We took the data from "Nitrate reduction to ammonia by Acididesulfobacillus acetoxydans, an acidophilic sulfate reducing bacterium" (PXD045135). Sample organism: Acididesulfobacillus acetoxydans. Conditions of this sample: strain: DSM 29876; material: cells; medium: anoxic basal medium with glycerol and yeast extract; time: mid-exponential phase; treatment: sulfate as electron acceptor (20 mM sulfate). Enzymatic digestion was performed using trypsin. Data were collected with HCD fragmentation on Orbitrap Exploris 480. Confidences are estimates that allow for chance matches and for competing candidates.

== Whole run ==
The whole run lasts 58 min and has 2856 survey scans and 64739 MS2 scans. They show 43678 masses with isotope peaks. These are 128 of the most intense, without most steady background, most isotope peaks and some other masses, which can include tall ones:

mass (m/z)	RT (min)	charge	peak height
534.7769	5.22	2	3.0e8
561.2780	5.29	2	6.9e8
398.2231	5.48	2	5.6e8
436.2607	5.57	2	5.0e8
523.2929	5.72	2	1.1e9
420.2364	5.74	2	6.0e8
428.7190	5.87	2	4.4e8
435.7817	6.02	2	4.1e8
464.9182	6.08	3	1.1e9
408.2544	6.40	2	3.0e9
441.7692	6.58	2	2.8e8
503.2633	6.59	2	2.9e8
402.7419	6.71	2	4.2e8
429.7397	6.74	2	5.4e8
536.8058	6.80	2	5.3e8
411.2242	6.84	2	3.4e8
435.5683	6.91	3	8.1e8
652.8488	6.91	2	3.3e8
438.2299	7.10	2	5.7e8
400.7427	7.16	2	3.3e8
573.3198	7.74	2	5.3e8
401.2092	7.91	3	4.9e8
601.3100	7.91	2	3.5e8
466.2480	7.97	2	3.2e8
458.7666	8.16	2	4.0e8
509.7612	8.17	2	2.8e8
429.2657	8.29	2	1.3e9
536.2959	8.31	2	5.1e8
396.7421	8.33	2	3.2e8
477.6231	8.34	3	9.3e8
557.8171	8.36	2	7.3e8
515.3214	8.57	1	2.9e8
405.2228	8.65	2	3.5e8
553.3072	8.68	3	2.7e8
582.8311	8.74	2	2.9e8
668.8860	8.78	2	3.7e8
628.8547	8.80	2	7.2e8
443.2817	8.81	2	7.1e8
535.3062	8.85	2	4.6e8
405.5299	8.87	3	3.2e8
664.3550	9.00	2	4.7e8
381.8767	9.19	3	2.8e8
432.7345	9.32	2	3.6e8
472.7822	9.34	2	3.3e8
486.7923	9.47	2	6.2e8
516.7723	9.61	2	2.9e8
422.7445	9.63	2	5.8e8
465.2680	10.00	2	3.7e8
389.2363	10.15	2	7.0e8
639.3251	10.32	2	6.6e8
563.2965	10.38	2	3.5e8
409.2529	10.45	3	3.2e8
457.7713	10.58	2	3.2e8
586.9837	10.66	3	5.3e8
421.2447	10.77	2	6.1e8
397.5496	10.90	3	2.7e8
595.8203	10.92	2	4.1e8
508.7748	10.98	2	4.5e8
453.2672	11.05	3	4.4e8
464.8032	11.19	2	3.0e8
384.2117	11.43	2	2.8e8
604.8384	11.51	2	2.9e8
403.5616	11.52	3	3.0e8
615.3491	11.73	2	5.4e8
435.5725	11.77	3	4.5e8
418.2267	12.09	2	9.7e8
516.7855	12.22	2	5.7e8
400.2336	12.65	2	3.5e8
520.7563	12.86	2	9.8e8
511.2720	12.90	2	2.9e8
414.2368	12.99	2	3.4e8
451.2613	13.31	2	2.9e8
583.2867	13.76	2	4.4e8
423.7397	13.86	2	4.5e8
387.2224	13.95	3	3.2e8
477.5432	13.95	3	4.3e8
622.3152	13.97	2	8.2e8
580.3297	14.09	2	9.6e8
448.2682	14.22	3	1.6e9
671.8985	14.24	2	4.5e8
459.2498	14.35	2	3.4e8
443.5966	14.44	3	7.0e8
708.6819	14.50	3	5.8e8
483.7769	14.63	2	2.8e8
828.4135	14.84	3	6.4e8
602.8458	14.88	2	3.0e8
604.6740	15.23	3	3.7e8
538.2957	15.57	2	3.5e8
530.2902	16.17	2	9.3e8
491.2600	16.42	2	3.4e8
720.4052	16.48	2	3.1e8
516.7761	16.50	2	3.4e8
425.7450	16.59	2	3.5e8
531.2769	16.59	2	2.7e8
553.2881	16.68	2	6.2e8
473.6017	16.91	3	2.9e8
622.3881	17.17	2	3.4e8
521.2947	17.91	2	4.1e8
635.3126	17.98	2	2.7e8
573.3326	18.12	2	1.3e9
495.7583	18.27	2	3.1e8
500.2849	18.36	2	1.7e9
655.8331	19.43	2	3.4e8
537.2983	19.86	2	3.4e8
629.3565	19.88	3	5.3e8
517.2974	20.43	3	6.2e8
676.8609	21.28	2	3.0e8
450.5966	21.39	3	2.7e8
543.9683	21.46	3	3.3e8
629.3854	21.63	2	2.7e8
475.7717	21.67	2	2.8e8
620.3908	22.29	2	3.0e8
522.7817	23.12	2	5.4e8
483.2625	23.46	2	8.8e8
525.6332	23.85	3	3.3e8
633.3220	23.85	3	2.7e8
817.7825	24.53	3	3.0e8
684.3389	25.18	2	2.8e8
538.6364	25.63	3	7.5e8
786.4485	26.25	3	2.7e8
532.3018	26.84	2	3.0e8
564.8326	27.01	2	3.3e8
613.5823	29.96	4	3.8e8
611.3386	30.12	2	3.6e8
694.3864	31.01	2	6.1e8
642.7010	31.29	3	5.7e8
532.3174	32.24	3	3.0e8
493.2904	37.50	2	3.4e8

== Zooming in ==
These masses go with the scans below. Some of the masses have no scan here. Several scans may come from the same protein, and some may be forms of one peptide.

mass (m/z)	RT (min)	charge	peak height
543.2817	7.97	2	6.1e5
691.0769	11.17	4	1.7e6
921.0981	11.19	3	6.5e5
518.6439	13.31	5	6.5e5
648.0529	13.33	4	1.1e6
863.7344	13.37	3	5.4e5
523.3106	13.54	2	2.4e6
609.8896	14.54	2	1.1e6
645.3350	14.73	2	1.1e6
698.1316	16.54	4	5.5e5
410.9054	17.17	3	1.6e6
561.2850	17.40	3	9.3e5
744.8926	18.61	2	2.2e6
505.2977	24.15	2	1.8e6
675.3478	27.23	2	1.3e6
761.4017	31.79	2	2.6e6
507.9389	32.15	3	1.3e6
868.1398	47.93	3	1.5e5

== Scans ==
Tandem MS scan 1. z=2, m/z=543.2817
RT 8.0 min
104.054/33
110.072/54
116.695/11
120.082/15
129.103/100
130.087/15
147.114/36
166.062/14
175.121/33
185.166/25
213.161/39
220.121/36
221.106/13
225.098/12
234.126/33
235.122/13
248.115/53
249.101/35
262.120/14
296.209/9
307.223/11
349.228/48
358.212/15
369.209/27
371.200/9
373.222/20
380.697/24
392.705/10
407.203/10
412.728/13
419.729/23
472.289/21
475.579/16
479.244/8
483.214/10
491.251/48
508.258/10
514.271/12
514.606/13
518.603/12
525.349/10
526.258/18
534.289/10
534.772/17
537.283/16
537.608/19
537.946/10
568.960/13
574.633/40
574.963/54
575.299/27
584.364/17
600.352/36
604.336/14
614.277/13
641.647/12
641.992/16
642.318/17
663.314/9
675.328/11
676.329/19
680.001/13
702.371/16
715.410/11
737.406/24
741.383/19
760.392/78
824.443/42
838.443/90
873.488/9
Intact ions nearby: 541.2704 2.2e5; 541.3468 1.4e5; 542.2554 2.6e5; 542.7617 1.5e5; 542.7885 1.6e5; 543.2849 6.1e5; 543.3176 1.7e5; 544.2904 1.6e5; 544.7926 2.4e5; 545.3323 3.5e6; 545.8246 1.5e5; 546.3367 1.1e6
Identified fragments: y1 +R (175.121) | y3 +TP (373.222) | y4 +V (472.289) | y5 +Q (600.352) | y6 +H (737.406) | y6^2 (369.209) | y7 +S (824.443) | y7^2 (412.728) | b2 +NF (262.120) | b5 +SHQ (614.277) | a2 (234.126) | precursor-NH3^2 (534.772) | imm(H) (110.072) | imm(F) (120.082)
Putative IDs:
#1 NFSHQVTPR [almost certain, 99%]

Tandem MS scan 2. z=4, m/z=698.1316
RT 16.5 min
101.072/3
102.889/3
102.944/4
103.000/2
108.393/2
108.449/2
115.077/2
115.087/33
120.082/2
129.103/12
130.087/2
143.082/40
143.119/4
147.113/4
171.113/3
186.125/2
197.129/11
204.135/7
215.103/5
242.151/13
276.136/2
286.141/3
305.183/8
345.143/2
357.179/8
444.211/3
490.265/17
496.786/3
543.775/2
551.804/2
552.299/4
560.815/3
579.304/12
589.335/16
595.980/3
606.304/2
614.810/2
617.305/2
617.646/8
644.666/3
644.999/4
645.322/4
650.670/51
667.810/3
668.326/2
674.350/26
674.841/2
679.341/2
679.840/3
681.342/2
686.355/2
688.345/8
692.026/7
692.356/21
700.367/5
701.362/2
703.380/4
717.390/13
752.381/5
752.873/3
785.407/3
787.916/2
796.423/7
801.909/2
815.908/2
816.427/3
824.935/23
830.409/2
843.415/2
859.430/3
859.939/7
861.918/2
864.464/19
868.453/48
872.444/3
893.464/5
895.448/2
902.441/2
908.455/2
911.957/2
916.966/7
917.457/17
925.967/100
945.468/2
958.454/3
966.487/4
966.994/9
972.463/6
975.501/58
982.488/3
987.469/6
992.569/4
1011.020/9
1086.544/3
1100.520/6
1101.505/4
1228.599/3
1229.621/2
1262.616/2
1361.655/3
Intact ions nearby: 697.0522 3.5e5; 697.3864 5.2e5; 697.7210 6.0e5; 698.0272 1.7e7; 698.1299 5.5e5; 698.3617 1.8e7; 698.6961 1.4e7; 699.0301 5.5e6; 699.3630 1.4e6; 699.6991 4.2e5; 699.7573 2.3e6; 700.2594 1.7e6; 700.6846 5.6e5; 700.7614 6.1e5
Identified fragments: -
Putative IDs: not identified
Several fragments fit a peptide of similar m/z: AAVDSGWREQKFQVGQTGK [z=3] - b2 (143.082) | y1 (147.113) | y2 (204.135) | b3 (242.151) | y3 (305.183) | b4 (357.179) | b5 (444.211) | y5 (490.265) | y7 (717.390) | b8 (843.415) | y8 (864.464) | b10 (1100.520) | b11 (1228.599)

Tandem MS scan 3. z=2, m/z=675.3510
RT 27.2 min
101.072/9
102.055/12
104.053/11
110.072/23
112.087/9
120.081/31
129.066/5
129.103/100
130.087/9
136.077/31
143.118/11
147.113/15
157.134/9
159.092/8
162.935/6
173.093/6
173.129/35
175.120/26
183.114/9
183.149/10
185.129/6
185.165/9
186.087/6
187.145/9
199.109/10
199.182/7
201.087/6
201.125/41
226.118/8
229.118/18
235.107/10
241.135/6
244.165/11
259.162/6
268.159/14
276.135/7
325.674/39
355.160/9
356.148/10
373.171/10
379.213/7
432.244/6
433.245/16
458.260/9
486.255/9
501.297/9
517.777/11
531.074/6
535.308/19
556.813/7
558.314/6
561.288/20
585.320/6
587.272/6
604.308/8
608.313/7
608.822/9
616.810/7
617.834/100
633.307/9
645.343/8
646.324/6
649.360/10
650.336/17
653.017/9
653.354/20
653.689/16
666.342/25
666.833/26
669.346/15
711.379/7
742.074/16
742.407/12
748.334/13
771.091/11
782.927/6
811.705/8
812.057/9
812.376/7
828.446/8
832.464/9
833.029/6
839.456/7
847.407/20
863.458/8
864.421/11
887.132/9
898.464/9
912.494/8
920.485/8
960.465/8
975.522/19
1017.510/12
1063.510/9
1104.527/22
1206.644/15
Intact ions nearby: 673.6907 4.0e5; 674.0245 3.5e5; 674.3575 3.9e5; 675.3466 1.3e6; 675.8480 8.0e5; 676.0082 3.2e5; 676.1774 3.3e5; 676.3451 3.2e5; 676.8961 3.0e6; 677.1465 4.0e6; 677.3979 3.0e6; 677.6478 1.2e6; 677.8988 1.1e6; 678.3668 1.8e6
Identified fragments: y1 +R (175.120) | y3 +FG (379.213) | y4 +R (535.308) | y5 +D (650.336) | y7 +VD (864.421) | y9^2 +GL (517.777) | y10^2 +S (561.288) | y11^2 +L (617.834) | b2 +DL (229.118) | b4 +SG (373.171) | b5 +L (486.255) | b6 +V (585.320) | y5-NH3 (633.307) | y6-NH3 (748.334) | y7-NH3 (847.407) | y9-NH3 (1017.510) | y10-NH3 (1104.527) | y11-H2O^2 (608.822) | b4-H2O (355.160) | a2 (201.125) | a5 (458.260) | precursor-H2O^2 (666.342) | precursor-NH3^2 (666.833) | imm(R-NH3) (112.087) | imm(F) (120.081)
Putative IDs:
#1 DLSGLVDDRFGR [almost certain, 99%]

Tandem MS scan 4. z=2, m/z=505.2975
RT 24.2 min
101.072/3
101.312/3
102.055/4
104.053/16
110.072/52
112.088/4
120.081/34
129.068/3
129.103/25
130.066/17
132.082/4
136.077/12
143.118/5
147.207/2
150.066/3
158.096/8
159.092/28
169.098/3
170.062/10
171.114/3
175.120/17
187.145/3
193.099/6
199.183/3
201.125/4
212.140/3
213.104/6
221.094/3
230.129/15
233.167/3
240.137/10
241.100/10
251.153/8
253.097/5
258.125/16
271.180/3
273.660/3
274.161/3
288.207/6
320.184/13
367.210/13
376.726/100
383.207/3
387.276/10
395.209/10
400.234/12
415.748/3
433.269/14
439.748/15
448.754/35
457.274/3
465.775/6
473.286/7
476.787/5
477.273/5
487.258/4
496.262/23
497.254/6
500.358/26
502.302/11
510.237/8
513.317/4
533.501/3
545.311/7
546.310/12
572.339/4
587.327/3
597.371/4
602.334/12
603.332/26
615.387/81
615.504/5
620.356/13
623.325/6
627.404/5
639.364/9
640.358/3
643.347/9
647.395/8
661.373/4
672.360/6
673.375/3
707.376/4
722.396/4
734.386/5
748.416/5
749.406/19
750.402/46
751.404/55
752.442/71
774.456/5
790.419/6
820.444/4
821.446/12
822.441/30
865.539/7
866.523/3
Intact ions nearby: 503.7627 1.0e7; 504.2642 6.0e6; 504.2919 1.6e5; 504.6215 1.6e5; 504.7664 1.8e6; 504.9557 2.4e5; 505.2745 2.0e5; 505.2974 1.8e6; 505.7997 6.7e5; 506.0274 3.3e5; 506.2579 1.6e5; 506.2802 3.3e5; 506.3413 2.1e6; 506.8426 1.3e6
Identified fragments: y2 +RL (288.207) | y3 +V (387.276) | y4 +L (500.358) | y5 +D (615.387) | y6 +H (752.442) | y6^2 (376.726) | y7 +L (865.539) | y7^2 (433.269) | y8^2 +S (476.787) | b4 (395.209) | b5 +D (510.237) | b6 +L (623.325) | b7 +V (722.396) | b8^2 +R (439.748) | y2-NH3 (271.180) | y5-H2O (597.371) | b3-H2O (240.137) | a4 (367.210) | imm(H) (110.072) | imm(R-NH3) (112.088)
Putative IDs:
#1 GSLHDLVRL [almost certain, 99%]

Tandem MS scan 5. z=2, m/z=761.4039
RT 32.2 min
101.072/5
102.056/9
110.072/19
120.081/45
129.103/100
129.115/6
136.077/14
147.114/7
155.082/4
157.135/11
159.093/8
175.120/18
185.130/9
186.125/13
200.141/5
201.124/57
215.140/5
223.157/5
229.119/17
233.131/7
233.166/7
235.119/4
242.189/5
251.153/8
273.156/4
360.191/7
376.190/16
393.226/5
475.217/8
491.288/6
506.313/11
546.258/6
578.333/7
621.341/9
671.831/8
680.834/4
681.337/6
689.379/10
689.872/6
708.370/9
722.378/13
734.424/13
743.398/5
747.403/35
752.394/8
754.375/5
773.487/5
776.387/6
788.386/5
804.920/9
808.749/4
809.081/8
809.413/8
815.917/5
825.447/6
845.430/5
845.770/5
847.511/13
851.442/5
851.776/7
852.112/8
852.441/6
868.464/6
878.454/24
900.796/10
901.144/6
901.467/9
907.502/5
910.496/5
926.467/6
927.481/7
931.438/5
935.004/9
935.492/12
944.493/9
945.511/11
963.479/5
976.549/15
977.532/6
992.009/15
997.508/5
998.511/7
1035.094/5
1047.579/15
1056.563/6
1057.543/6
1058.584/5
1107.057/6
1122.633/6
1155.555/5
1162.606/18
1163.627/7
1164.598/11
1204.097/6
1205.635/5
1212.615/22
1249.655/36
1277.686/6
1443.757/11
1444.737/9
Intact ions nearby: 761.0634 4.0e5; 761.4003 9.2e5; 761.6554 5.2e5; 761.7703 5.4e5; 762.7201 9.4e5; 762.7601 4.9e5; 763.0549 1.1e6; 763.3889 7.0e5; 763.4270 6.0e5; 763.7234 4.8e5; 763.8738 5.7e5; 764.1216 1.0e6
Identified fragments: y1 +R (175.120) | y3 +FA (393.226) | y4 +I (506.313) | y5 +D (621.341) | y6 +L (734.424) | y7 +L (847.511) | y8 +E (976.549) | y9 +A (1047.579) | y10 +D (1162.606) | y11 +S (1249.655) | y12^2 +K (689.379) | b3 +SGK (273.156) | b4 +S (360.191) | b5 +D (475.217) | b6 +A (546.258) | b8 +EL (788.386) | b9 +L (901.467) | precursor-H2O^2 (752.394) | internal DIF (376.190) | imm(E) (102.056) | imm(F) (120.081) | imm(R) (129.115)
Putative IDs:
#1 SGKSDAELLDIFAR [almost certain, 99%]

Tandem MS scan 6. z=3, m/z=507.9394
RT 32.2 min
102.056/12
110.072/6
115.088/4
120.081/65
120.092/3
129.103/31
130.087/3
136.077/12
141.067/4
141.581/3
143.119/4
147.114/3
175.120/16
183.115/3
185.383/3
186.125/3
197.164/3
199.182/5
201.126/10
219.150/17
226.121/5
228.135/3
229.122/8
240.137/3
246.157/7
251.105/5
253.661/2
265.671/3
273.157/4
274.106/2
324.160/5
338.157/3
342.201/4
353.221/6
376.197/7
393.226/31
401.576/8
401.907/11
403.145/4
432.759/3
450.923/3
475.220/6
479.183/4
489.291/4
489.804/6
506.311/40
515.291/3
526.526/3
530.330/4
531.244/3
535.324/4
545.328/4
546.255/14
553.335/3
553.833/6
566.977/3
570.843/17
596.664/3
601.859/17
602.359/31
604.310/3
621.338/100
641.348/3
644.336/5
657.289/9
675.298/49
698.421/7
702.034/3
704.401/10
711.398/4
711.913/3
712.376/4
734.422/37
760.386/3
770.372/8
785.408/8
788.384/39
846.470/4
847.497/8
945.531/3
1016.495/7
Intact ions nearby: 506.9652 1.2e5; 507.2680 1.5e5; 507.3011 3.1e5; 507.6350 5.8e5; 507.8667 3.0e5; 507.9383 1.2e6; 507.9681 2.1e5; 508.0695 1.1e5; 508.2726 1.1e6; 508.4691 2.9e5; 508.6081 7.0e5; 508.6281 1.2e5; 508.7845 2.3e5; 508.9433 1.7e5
Same neutral mass as scan 5, in a different charge state and at about the same time. The peaks in common include scan 5's b5, b6, b8, y1, y3, y4, y5 and y6.
Identified fragments: y1 +R (175.120) | y2 +A (246.157) | y3 +F (393.226) | y4 +I (506.311) | y4^2 (253.661) | y5 +D (621.338) | y6 +L (734.422) | b3 +SGK (273.157) | b5 +SD (475.220) | b6 +A (546.255) | b7 +E (675.298) | b7^2 (338.157) | b8 +L (788.384) | b10 +LD (1016.495) | y3-NH3 (376.197) | y5-NH3 (604.310) | y9-H2O^2 (515.291) | b7-H2O (657.289) | b8-H2O (770.372) | a8 (760.386) | internal GK (186.125) | internal SDA (274.106) | internal SDAE (403.145) | imm(E) (102.056) | imm(F) (120.081)
Putative IDs:
#1 SGKSDAELLDIFAR [almost certain, 99%]

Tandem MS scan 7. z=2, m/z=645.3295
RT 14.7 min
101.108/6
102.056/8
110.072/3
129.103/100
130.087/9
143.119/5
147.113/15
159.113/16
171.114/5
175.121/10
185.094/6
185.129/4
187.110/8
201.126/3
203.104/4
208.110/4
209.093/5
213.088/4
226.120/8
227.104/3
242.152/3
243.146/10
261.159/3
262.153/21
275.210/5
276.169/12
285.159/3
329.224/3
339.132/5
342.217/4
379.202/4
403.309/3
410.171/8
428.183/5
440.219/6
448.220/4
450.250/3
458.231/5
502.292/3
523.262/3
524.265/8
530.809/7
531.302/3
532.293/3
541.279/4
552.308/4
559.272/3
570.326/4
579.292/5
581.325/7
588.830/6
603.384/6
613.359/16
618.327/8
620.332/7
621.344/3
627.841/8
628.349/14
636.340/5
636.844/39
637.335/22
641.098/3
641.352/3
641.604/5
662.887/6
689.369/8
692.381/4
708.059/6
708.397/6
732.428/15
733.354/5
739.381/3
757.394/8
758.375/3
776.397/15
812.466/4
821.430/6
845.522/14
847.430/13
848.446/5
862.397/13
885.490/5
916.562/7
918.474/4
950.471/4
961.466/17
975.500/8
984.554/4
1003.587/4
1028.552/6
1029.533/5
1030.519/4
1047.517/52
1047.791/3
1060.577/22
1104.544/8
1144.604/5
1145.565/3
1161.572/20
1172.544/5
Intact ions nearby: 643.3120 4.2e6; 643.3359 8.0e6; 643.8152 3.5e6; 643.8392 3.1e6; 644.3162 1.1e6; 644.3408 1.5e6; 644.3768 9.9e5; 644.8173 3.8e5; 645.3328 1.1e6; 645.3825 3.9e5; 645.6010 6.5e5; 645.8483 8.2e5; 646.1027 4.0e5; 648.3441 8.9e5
Identified fragments: y1 +R (175.121) | y3 +QF (450.250) | y4 +E (579.292) | y5 +L (692.381) | y6 +E (821.430) | y7 +E (950.471) | y8 +P (1047.517) | y8^2 (524.265) | y9 +N (1161.572) | b2 +KN (243.146) | b2-NH3 (226.120) | a1 (101.108) | precursor-H2O^2 (636.340) | imm(E) (102.056)
Putative IDs:
#1 KNPEELEQFR [almost certain, 99%]
Probably co-isolated: EAKEPESGKDALGLAVVKHSGETVK [z=4] - y1 (147.113) | b4 (458.231) | y6 (620.332) | y7 (757.394) | y8 (885.490) | y9 (984.554)

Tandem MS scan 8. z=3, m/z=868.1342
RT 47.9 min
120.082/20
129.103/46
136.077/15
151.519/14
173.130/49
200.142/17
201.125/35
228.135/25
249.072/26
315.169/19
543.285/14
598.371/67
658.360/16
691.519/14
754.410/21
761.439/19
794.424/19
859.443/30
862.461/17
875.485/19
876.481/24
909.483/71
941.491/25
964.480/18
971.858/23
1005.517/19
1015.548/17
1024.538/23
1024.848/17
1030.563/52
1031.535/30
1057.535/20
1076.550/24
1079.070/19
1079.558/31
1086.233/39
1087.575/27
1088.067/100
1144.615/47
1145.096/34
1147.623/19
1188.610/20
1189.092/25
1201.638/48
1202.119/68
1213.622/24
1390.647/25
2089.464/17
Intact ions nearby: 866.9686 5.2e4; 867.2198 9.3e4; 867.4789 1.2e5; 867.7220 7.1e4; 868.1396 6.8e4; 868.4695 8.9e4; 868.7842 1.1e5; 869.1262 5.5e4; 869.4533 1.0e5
Identified fragments: y5 (598.371) | y6 +Y (761.439) | y7 +N(deam) (876.481) | y8 +E (1005.517) | y9 +A (1076.550) | y15^2 (909.483) | y17^2 +EL (1030.563) | y18^2 +D (1088.067) | y19^2 +L (1144.615) | y20^2 +N (1201.638) | b2 +SL (201.125) | b3 +N (315.169) | b5 +LD (543.285) | y7-NH3 (859.443) | y18-H2O^2 (1079.070) | y18-NH3^2 (1079.558) | a2 (173.130) | precursor-NH3^3 (862.461) | internal LN-CO (200.142) | internal LN (228.135) | imm(F) (120.082) | imm(Y) (136.077)
Putative IDs:
#1 SLNLDELPRFLDLAEN(deam)YPLNVR [highly likely, 85%]

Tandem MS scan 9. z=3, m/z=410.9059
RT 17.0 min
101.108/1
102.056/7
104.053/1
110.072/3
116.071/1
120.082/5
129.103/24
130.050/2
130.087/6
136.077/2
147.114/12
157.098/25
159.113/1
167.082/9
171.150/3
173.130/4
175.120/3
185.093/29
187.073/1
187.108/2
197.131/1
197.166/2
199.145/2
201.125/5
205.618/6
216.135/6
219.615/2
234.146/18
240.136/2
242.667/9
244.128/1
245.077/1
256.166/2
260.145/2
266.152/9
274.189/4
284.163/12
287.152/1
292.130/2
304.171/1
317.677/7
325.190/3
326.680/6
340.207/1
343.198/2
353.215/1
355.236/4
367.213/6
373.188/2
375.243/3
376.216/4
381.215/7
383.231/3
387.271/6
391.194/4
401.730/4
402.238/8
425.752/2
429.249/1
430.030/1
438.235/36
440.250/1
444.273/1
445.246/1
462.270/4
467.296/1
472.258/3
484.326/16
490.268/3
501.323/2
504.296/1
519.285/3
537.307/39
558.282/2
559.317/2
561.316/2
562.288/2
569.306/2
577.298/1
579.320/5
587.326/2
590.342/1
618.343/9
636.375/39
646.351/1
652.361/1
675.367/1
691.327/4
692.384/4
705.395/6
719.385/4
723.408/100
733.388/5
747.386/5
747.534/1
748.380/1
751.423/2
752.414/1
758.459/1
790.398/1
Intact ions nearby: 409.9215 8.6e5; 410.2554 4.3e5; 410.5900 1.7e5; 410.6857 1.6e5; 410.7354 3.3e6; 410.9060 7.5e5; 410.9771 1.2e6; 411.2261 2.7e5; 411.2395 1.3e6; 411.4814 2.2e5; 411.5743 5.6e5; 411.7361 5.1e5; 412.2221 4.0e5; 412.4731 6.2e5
Identified fragments: y1 +R (175.120) | y2 +V (274.189) | y3 +L (387.271) | y4 +P (484.326) | y4^2 (242.667) | b4 (504.296) | b5 +G (561.316) | b6 +G (618.343) | b7 +E (747.386) | y4-NH3 (467.296) | b2-NH3 (287.152) | a6 (590.342) | a7 (719.385) | imm(E) (102.056) | imm(F) (120.082)
Putative IDs:
#1 FRVTGGEPLVR [highly likely, 90%]

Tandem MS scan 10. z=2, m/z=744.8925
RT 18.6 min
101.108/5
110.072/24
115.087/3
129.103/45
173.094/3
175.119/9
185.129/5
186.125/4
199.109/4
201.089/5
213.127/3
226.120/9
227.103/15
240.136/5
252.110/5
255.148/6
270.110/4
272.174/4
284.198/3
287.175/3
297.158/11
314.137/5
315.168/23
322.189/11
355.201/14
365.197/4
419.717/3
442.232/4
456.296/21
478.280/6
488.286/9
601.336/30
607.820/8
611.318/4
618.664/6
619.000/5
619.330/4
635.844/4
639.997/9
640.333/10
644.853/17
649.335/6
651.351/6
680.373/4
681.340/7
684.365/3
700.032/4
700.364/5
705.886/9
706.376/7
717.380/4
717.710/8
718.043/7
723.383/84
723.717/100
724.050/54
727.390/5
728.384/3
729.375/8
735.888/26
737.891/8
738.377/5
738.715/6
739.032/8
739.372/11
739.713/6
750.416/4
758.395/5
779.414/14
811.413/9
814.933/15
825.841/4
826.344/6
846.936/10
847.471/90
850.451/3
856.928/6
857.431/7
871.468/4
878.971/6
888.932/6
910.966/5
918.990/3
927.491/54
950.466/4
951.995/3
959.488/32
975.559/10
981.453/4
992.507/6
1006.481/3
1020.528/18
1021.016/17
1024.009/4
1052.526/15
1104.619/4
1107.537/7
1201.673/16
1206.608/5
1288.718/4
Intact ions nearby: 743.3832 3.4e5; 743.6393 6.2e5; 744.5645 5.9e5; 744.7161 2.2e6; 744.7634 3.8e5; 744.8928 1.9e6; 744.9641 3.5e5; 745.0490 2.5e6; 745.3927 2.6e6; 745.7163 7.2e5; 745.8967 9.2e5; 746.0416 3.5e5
Identified fragments: y1 +R (175.119) | y2 +F (322.189) | y5 +SLE (651.351) | y6 +V (750.416) | y7 +P (847.471) | y8 +K (975.559) | y8^2 (488.286) | y9 +E (1104.619) | y10 +P (1201.673) | y10^2 (601.336) | y11 +S (1288.718) | y11^2 (644.853) | y12^2 +A (680.373) | b2 +EA (201.089) | b7 (739.372) | b8^2 +V (419.717) | y11-H2O^2 (635.844) | b3-H2O (270.110) | b10-H2O (1020.528) | b12-NH3^2 (649.335) | a2 (173.094) | precursor-H2O^2 (735.888) | internal SPE (314.137) | internal PEK (355.201) | internal SPEK (442.232) | imm(K) (101.108)
Putative IDs:
#1 EASPEKPVSLEFR [almost certain, 99%]
Probably co-isolated: KGEPQAFLM(ox)GNSATGRDLAPR [z=3] - b2 (186.125) | y2 (272.174) | b3 (315.168) | y4 (456.296) | b6 (611.318) | b8 (871.468)

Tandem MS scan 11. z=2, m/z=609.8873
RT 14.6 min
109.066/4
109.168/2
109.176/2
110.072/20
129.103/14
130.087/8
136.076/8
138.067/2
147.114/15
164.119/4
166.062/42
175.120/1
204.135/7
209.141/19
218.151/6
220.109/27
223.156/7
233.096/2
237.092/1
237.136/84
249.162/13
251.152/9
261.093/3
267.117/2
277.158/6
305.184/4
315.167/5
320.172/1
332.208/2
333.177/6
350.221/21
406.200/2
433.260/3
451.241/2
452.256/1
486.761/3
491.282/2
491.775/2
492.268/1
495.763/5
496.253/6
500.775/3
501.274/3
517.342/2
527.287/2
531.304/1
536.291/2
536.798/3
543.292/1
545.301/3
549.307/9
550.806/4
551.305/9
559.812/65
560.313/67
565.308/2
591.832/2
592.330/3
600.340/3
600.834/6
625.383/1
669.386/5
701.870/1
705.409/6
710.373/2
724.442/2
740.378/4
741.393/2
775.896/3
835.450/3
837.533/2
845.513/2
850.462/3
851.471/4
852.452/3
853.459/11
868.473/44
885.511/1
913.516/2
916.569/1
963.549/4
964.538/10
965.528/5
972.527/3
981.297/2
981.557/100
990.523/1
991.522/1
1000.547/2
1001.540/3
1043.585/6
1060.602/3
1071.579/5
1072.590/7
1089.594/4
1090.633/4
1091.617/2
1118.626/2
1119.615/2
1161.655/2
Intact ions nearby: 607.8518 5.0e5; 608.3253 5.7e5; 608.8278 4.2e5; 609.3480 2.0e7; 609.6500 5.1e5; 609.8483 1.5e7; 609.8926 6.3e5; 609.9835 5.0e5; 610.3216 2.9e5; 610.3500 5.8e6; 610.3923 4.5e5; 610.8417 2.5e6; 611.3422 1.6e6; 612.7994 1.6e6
Identified fragments: -
Putative IDs: no peptide assigned
Several fragments fit a peptide of similar m/z: VHLYRPFSAK [z=2] - y1 (147.114) | y2 (218.151) | b2 (237.136) | y3 (305.184) | b3 (350.221) | y5 (549.307) | b5 (669.386) | y6 (705.409) | y7 (868.473) | y8 (981.557) | b9 (1071.579)

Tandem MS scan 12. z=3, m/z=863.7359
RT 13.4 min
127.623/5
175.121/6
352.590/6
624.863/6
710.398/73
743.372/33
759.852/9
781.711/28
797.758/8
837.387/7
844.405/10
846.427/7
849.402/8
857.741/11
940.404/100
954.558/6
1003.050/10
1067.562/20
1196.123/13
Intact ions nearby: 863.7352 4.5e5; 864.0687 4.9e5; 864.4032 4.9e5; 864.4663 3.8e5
Identified fragments: y1 +R (175.121) | y6 (710.398) | y21^3 (781.711) | b17^2 (940.404) | precursor-H2O^3 (857.741)
Putative IDs:
#1 MDDGSNYEGRGTERPVDPSHLTR [about even, 60%]

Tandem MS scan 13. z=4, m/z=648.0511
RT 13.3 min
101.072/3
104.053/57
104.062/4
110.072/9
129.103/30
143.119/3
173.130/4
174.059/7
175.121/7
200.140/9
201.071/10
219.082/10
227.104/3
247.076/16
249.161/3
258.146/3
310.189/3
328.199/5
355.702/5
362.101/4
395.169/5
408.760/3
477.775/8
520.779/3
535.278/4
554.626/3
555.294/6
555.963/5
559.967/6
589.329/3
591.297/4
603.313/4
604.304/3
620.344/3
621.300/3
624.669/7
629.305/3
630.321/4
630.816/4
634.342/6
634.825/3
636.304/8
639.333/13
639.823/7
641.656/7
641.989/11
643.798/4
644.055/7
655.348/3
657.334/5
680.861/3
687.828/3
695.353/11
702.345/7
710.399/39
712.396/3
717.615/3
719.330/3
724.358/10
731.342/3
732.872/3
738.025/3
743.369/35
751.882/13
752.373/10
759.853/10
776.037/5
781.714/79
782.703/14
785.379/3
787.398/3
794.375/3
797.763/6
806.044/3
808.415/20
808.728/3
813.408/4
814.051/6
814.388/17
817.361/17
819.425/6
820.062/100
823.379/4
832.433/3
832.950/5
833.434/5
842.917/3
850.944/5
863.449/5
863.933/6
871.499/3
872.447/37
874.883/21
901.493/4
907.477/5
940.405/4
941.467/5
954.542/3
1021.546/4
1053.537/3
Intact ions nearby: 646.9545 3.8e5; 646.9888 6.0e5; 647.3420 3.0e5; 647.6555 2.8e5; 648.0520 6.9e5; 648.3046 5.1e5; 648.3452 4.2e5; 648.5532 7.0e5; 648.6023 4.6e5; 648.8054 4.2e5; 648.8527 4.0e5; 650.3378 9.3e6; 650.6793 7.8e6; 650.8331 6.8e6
Identified fragments: y1 +R (175.121) | y6 (710.399) | y6^2 (355.702) | y9 +PVD (1021.546) | y10^2 +R (589.329) | y15^3 (559.967) | y17^3 +YE (657.334) | y18^3 +N (695.353) | y19^3 +S (724.358) | y20^3 +G (743.369) | y21^3 +D (781.714) | y22^3 +D (820.062) | b2 +MD (247.076) | b3 +D (362.101) | b17^2 (940.405) | y8-NH3 (907.477) | a2 (219.082) | precursor-NH3^4 (643.798) | imm(M) (104.053) | imm(H) (110.072)
Putative IDs:
#1 MDDGSNYEGRGTERPVDPSHLTR [almost certain, 99%]

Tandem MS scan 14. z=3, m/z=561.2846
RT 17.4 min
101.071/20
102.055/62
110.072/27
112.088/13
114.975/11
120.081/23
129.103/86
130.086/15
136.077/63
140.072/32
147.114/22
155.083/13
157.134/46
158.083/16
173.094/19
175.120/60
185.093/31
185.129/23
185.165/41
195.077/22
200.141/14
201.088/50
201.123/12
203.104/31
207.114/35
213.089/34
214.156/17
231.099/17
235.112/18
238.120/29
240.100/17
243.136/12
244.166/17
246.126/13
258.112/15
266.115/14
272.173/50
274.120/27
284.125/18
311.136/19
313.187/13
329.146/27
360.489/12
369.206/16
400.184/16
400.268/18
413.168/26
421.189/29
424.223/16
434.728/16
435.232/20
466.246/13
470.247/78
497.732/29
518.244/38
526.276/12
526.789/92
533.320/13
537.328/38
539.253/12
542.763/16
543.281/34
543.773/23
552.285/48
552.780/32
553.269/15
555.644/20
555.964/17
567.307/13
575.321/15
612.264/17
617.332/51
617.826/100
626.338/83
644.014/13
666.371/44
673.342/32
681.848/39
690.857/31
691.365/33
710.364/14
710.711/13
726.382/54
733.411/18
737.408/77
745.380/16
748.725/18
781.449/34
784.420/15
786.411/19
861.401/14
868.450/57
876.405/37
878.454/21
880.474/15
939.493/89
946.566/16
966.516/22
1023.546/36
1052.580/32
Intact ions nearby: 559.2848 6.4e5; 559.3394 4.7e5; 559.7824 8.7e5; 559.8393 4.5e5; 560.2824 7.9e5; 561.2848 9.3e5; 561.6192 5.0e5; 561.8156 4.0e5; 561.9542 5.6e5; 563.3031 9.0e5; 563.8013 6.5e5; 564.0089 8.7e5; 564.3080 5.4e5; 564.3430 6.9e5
Identified fragments: y1 +R (175.120) | y2 +P (272.173) | y3 +K (400.268) | y4 +H (537.328) | y5 +E (666.371) | y6 +A (737.408) | y6^2 (369.206) | y7 +M (868.450) | y7^2 (434.728) | y8 +A (939.493) | y8^2 (470.247) | y9 +L (1052.580) | y9^2 (526.789) | y11^2 +QA (626.338) | y12^2 +E (690.857) | y13^2 +A (726.382) | b2 +ET (231.099) | y11-H2O^2 (617.332) | y11-NH3^2 (617.826) | y12-H2O^2 (681.848) | b2-H2O (213.089) | b3-H2O (284.125) | b4-H2O (413.168) | b6-H2O (612.264) | a1 (102.055) | a2 (203.104) | internal TA-H2O (155.083) | internal AL-CO (157.134) | internal TA (173.094) | internal AL (185.129) | internal AE (201.088) | internal EQ-H2O (240.100) | internal EQ (258.112) | internal AEQ-H2O (311.136) | internal QAL (313.187) | internal AEQ (329.146) | internal AEQA (400.184) | internal AEHK (466.246) | imm(Q) (101.071) | imm(H) (110.072) | imm(R-NH3) (112.088) | y12^2 M+1 (691.365)
Putative IDs:
#1 ETAEQALAMAEHKPR [almost certain, 99%]

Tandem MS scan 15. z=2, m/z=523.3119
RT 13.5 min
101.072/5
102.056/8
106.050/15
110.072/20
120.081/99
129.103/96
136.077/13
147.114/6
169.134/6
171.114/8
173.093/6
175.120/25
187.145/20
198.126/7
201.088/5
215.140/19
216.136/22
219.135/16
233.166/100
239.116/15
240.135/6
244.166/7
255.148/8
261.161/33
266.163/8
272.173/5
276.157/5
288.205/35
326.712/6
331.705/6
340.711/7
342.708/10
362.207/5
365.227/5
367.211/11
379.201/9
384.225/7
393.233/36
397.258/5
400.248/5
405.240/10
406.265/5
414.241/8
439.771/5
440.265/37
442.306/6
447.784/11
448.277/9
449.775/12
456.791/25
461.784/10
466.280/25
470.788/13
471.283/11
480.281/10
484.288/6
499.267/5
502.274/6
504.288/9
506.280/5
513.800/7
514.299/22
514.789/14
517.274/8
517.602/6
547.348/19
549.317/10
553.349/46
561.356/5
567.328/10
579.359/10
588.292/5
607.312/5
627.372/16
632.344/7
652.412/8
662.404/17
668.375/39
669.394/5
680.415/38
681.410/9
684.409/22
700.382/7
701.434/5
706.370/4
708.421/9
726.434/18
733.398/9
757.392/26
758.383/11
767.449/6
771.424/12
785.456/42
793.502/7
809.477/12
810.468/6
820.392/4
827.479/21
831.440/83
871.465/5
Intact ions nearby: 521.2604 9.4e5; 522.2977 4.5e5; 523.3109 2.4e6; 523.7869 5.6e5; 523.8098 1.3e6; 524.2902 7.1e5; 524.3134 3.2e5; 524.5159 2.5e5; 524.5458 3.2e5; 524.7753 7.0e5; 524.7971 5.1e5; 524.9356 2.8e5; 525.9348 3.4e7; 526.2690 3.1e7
Identified fragments: y1 +S (106.050) | y2 +L (219.135) | y5 +KVT (547.348) | y6 +H (684.409) | y6^2 (342.708) | y7 +T (785.456) | y7^2 (393.233) | y8^2 +L (449.775) | b2 +FL (261.161) | b3 +T (362.207) | b4 +H (499.267) | b6 +KV (726.434) | b7 +T (827.479) | b7^2 (414.241) | b8^2 +L (470.788) | y7-H2O (767.449) | y7-H2O^2 (384.225) | b6-H2O (708.421) | b7-H2O (809.477) | b7-H2O^2 (405.240) | b8-H2O^2 (461.784) | a2 (233.166) | precursor-H2O^2 (514.299) | internal THK (367.211) | internal KVTL (442.306) | internal THKV (466.280) | imm(H) (110.072) | imm(F) (120.081)
Putative IDs:
#1 FLTHKVTLS [almost certain, 99%]

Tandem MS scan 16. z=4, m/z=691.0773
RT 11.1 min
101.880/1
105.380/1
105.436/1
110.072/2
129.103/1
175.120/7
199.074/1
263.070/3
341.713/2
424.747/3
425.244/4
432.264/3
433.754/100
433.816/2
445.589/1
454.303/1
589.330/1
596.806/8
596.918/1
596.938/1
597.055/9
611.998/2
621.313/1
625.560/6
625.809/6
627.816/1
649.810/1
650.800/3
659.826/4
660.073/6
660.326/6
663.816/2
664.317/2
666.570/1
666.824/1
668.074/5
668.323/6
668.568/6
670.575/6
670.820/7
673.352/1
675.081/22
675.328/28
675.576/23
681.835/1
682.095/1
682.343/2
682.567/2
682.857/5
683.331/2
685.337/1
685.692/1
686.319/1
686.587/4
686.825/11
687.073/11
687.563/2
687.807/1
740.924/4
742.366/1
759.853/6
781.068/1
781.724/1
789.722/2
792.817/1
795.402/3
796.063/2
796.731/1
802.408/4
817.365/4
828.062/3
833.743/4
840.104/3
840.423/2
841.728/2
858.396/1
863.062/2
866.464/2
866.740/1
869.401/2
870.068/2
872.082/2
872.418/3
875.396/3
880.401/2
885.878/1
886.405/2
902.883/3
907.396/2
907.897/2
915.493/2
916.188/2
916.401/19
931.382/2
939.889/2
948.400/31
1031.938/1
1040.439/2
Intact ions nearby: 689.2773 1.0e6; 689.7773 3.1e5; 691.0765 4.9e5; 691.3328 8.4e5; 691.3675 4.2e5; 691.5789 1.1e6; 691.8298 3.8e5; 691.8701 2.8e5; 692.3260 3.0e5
Identified fragments: y1 +R (175.120) | y3 +TR (432.264) | y5^2 +HL (341.713) | y7^2 +PS (433.754) | y10^2 +PVD (589.330) | y16^3 (611.998) | y21^3 (795.402) | y21^4 (596.806) | y22^3 +D (833.743) | y22^4 (625.560) | y23^3 +D (872.082) | b2 +M(ox)D (263.070) | b14^2 (792.817) | b17^2 +PVD (948.400) | b19^2 +PS (1040.439) | b23^3 (863.062) | y7-H2O^2 (424.747) | y7-NH3^2 (425.244) | b2-CH4SO (199.074) | b17-NH3^2 (939.889) | b19-NH3^2 (1031.938) | precursor-NH3^4 (686.825) | imm(H) (110.072) | y21^4 M+1 (597.055) | y22^4 M+1 (625.809) | precursor-NH3^4 M+1 (687.073) | y23^3 M+1 (872.418)
Putative IDs:
#1 M(ox)DDGSNYEGRGTERPVDPSHLTRR [highly likely, 90%]

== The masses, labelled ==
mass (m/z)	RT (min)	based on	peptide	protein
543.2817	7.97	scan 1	NFSHQVTPR	Phage shock protein, PspC, N-terminal (A0A8S0WWH1)
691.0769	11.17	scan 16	M(ox)DDGSNYEGRGTERPVDPSHLTRR	G5 domain protein (A0A8S0VYA3)
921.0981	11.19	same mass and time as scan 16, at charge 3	M(ox)DDGSNYEGRGTERPVDPSHLTRR	G5 domain protein (A0A8S0VYA3)
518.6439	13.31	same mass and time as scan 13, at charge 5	MDDGSNYEGRGTERPVDPSHLTR	G5 domain protein (A0A8S0VYA3)
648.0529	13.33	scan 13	MDDGSNYEGRGTERPVDPSHLTR	G5 domain protein (A0A8S0VYA3)
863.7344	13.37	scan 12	MDDGSNYEGRGTERPVDPSHLTR (uncertain)	G5 domain protein (A0A8S0VYA3), if the peptide is right
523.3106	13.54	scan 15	FLTHKVTLS	G5 domain protein (A0A8S0VYA3)
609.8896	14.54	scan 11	unlabelled	-
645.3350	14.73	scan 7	KNPEELEQFR	AIR synthase related protein, C-terminal domain (A0A8S0WNE0)
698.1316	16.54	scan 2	unlabelled	-
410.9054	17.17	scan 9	FRVTGGEPLVR	moaA
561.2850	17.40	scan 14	ETAEQALAMAEHKPR	AMP-dependent synthetase/ligase (A0A8S0W8Q8)
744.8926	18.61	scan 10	EASPEKPVSLEFR	AIR synthase related protein, C-terminal domain (A0A8S0WNE0)
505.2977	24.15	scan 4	GSLHDLVRL	dxs
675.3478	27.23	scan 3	DLSGLVDDRFGR	Dinitrogenase iron-molybdenum cofactor (A0A8S0WET8)
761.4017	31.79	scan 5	SGKSDAELLDIFAR	moaA
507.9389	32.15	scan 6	SGKSDAELLDIFAR	moaA
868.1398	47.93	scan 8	SLNLDELPRFLDLAEN(deam)YPLNVR	moaA

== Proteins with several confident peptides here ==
- Scans 5, 6, 8 and 9: 3 peptides of GTP 3',8-cyclase (moaA, A0A8S0X4F2). These scans cover residues 62-72, 163-184 and 283-296 of its 323 residues.
- Scans 7 and 10: 2 peptides of AIR synthase related protein, C-terminal domain (DEACI_1918, A0A8S0WNE0). These scans cover residues 199-211 and 227-236 of its 1321 residues.
- Scans 13, 15 and 16: 3 peptides of G5 domain protein (DEACI_0788, A0A8S0VYA3). These scans cover residues 1-24 and 55-63 of its 502 residues. Scan 12 may belong here too.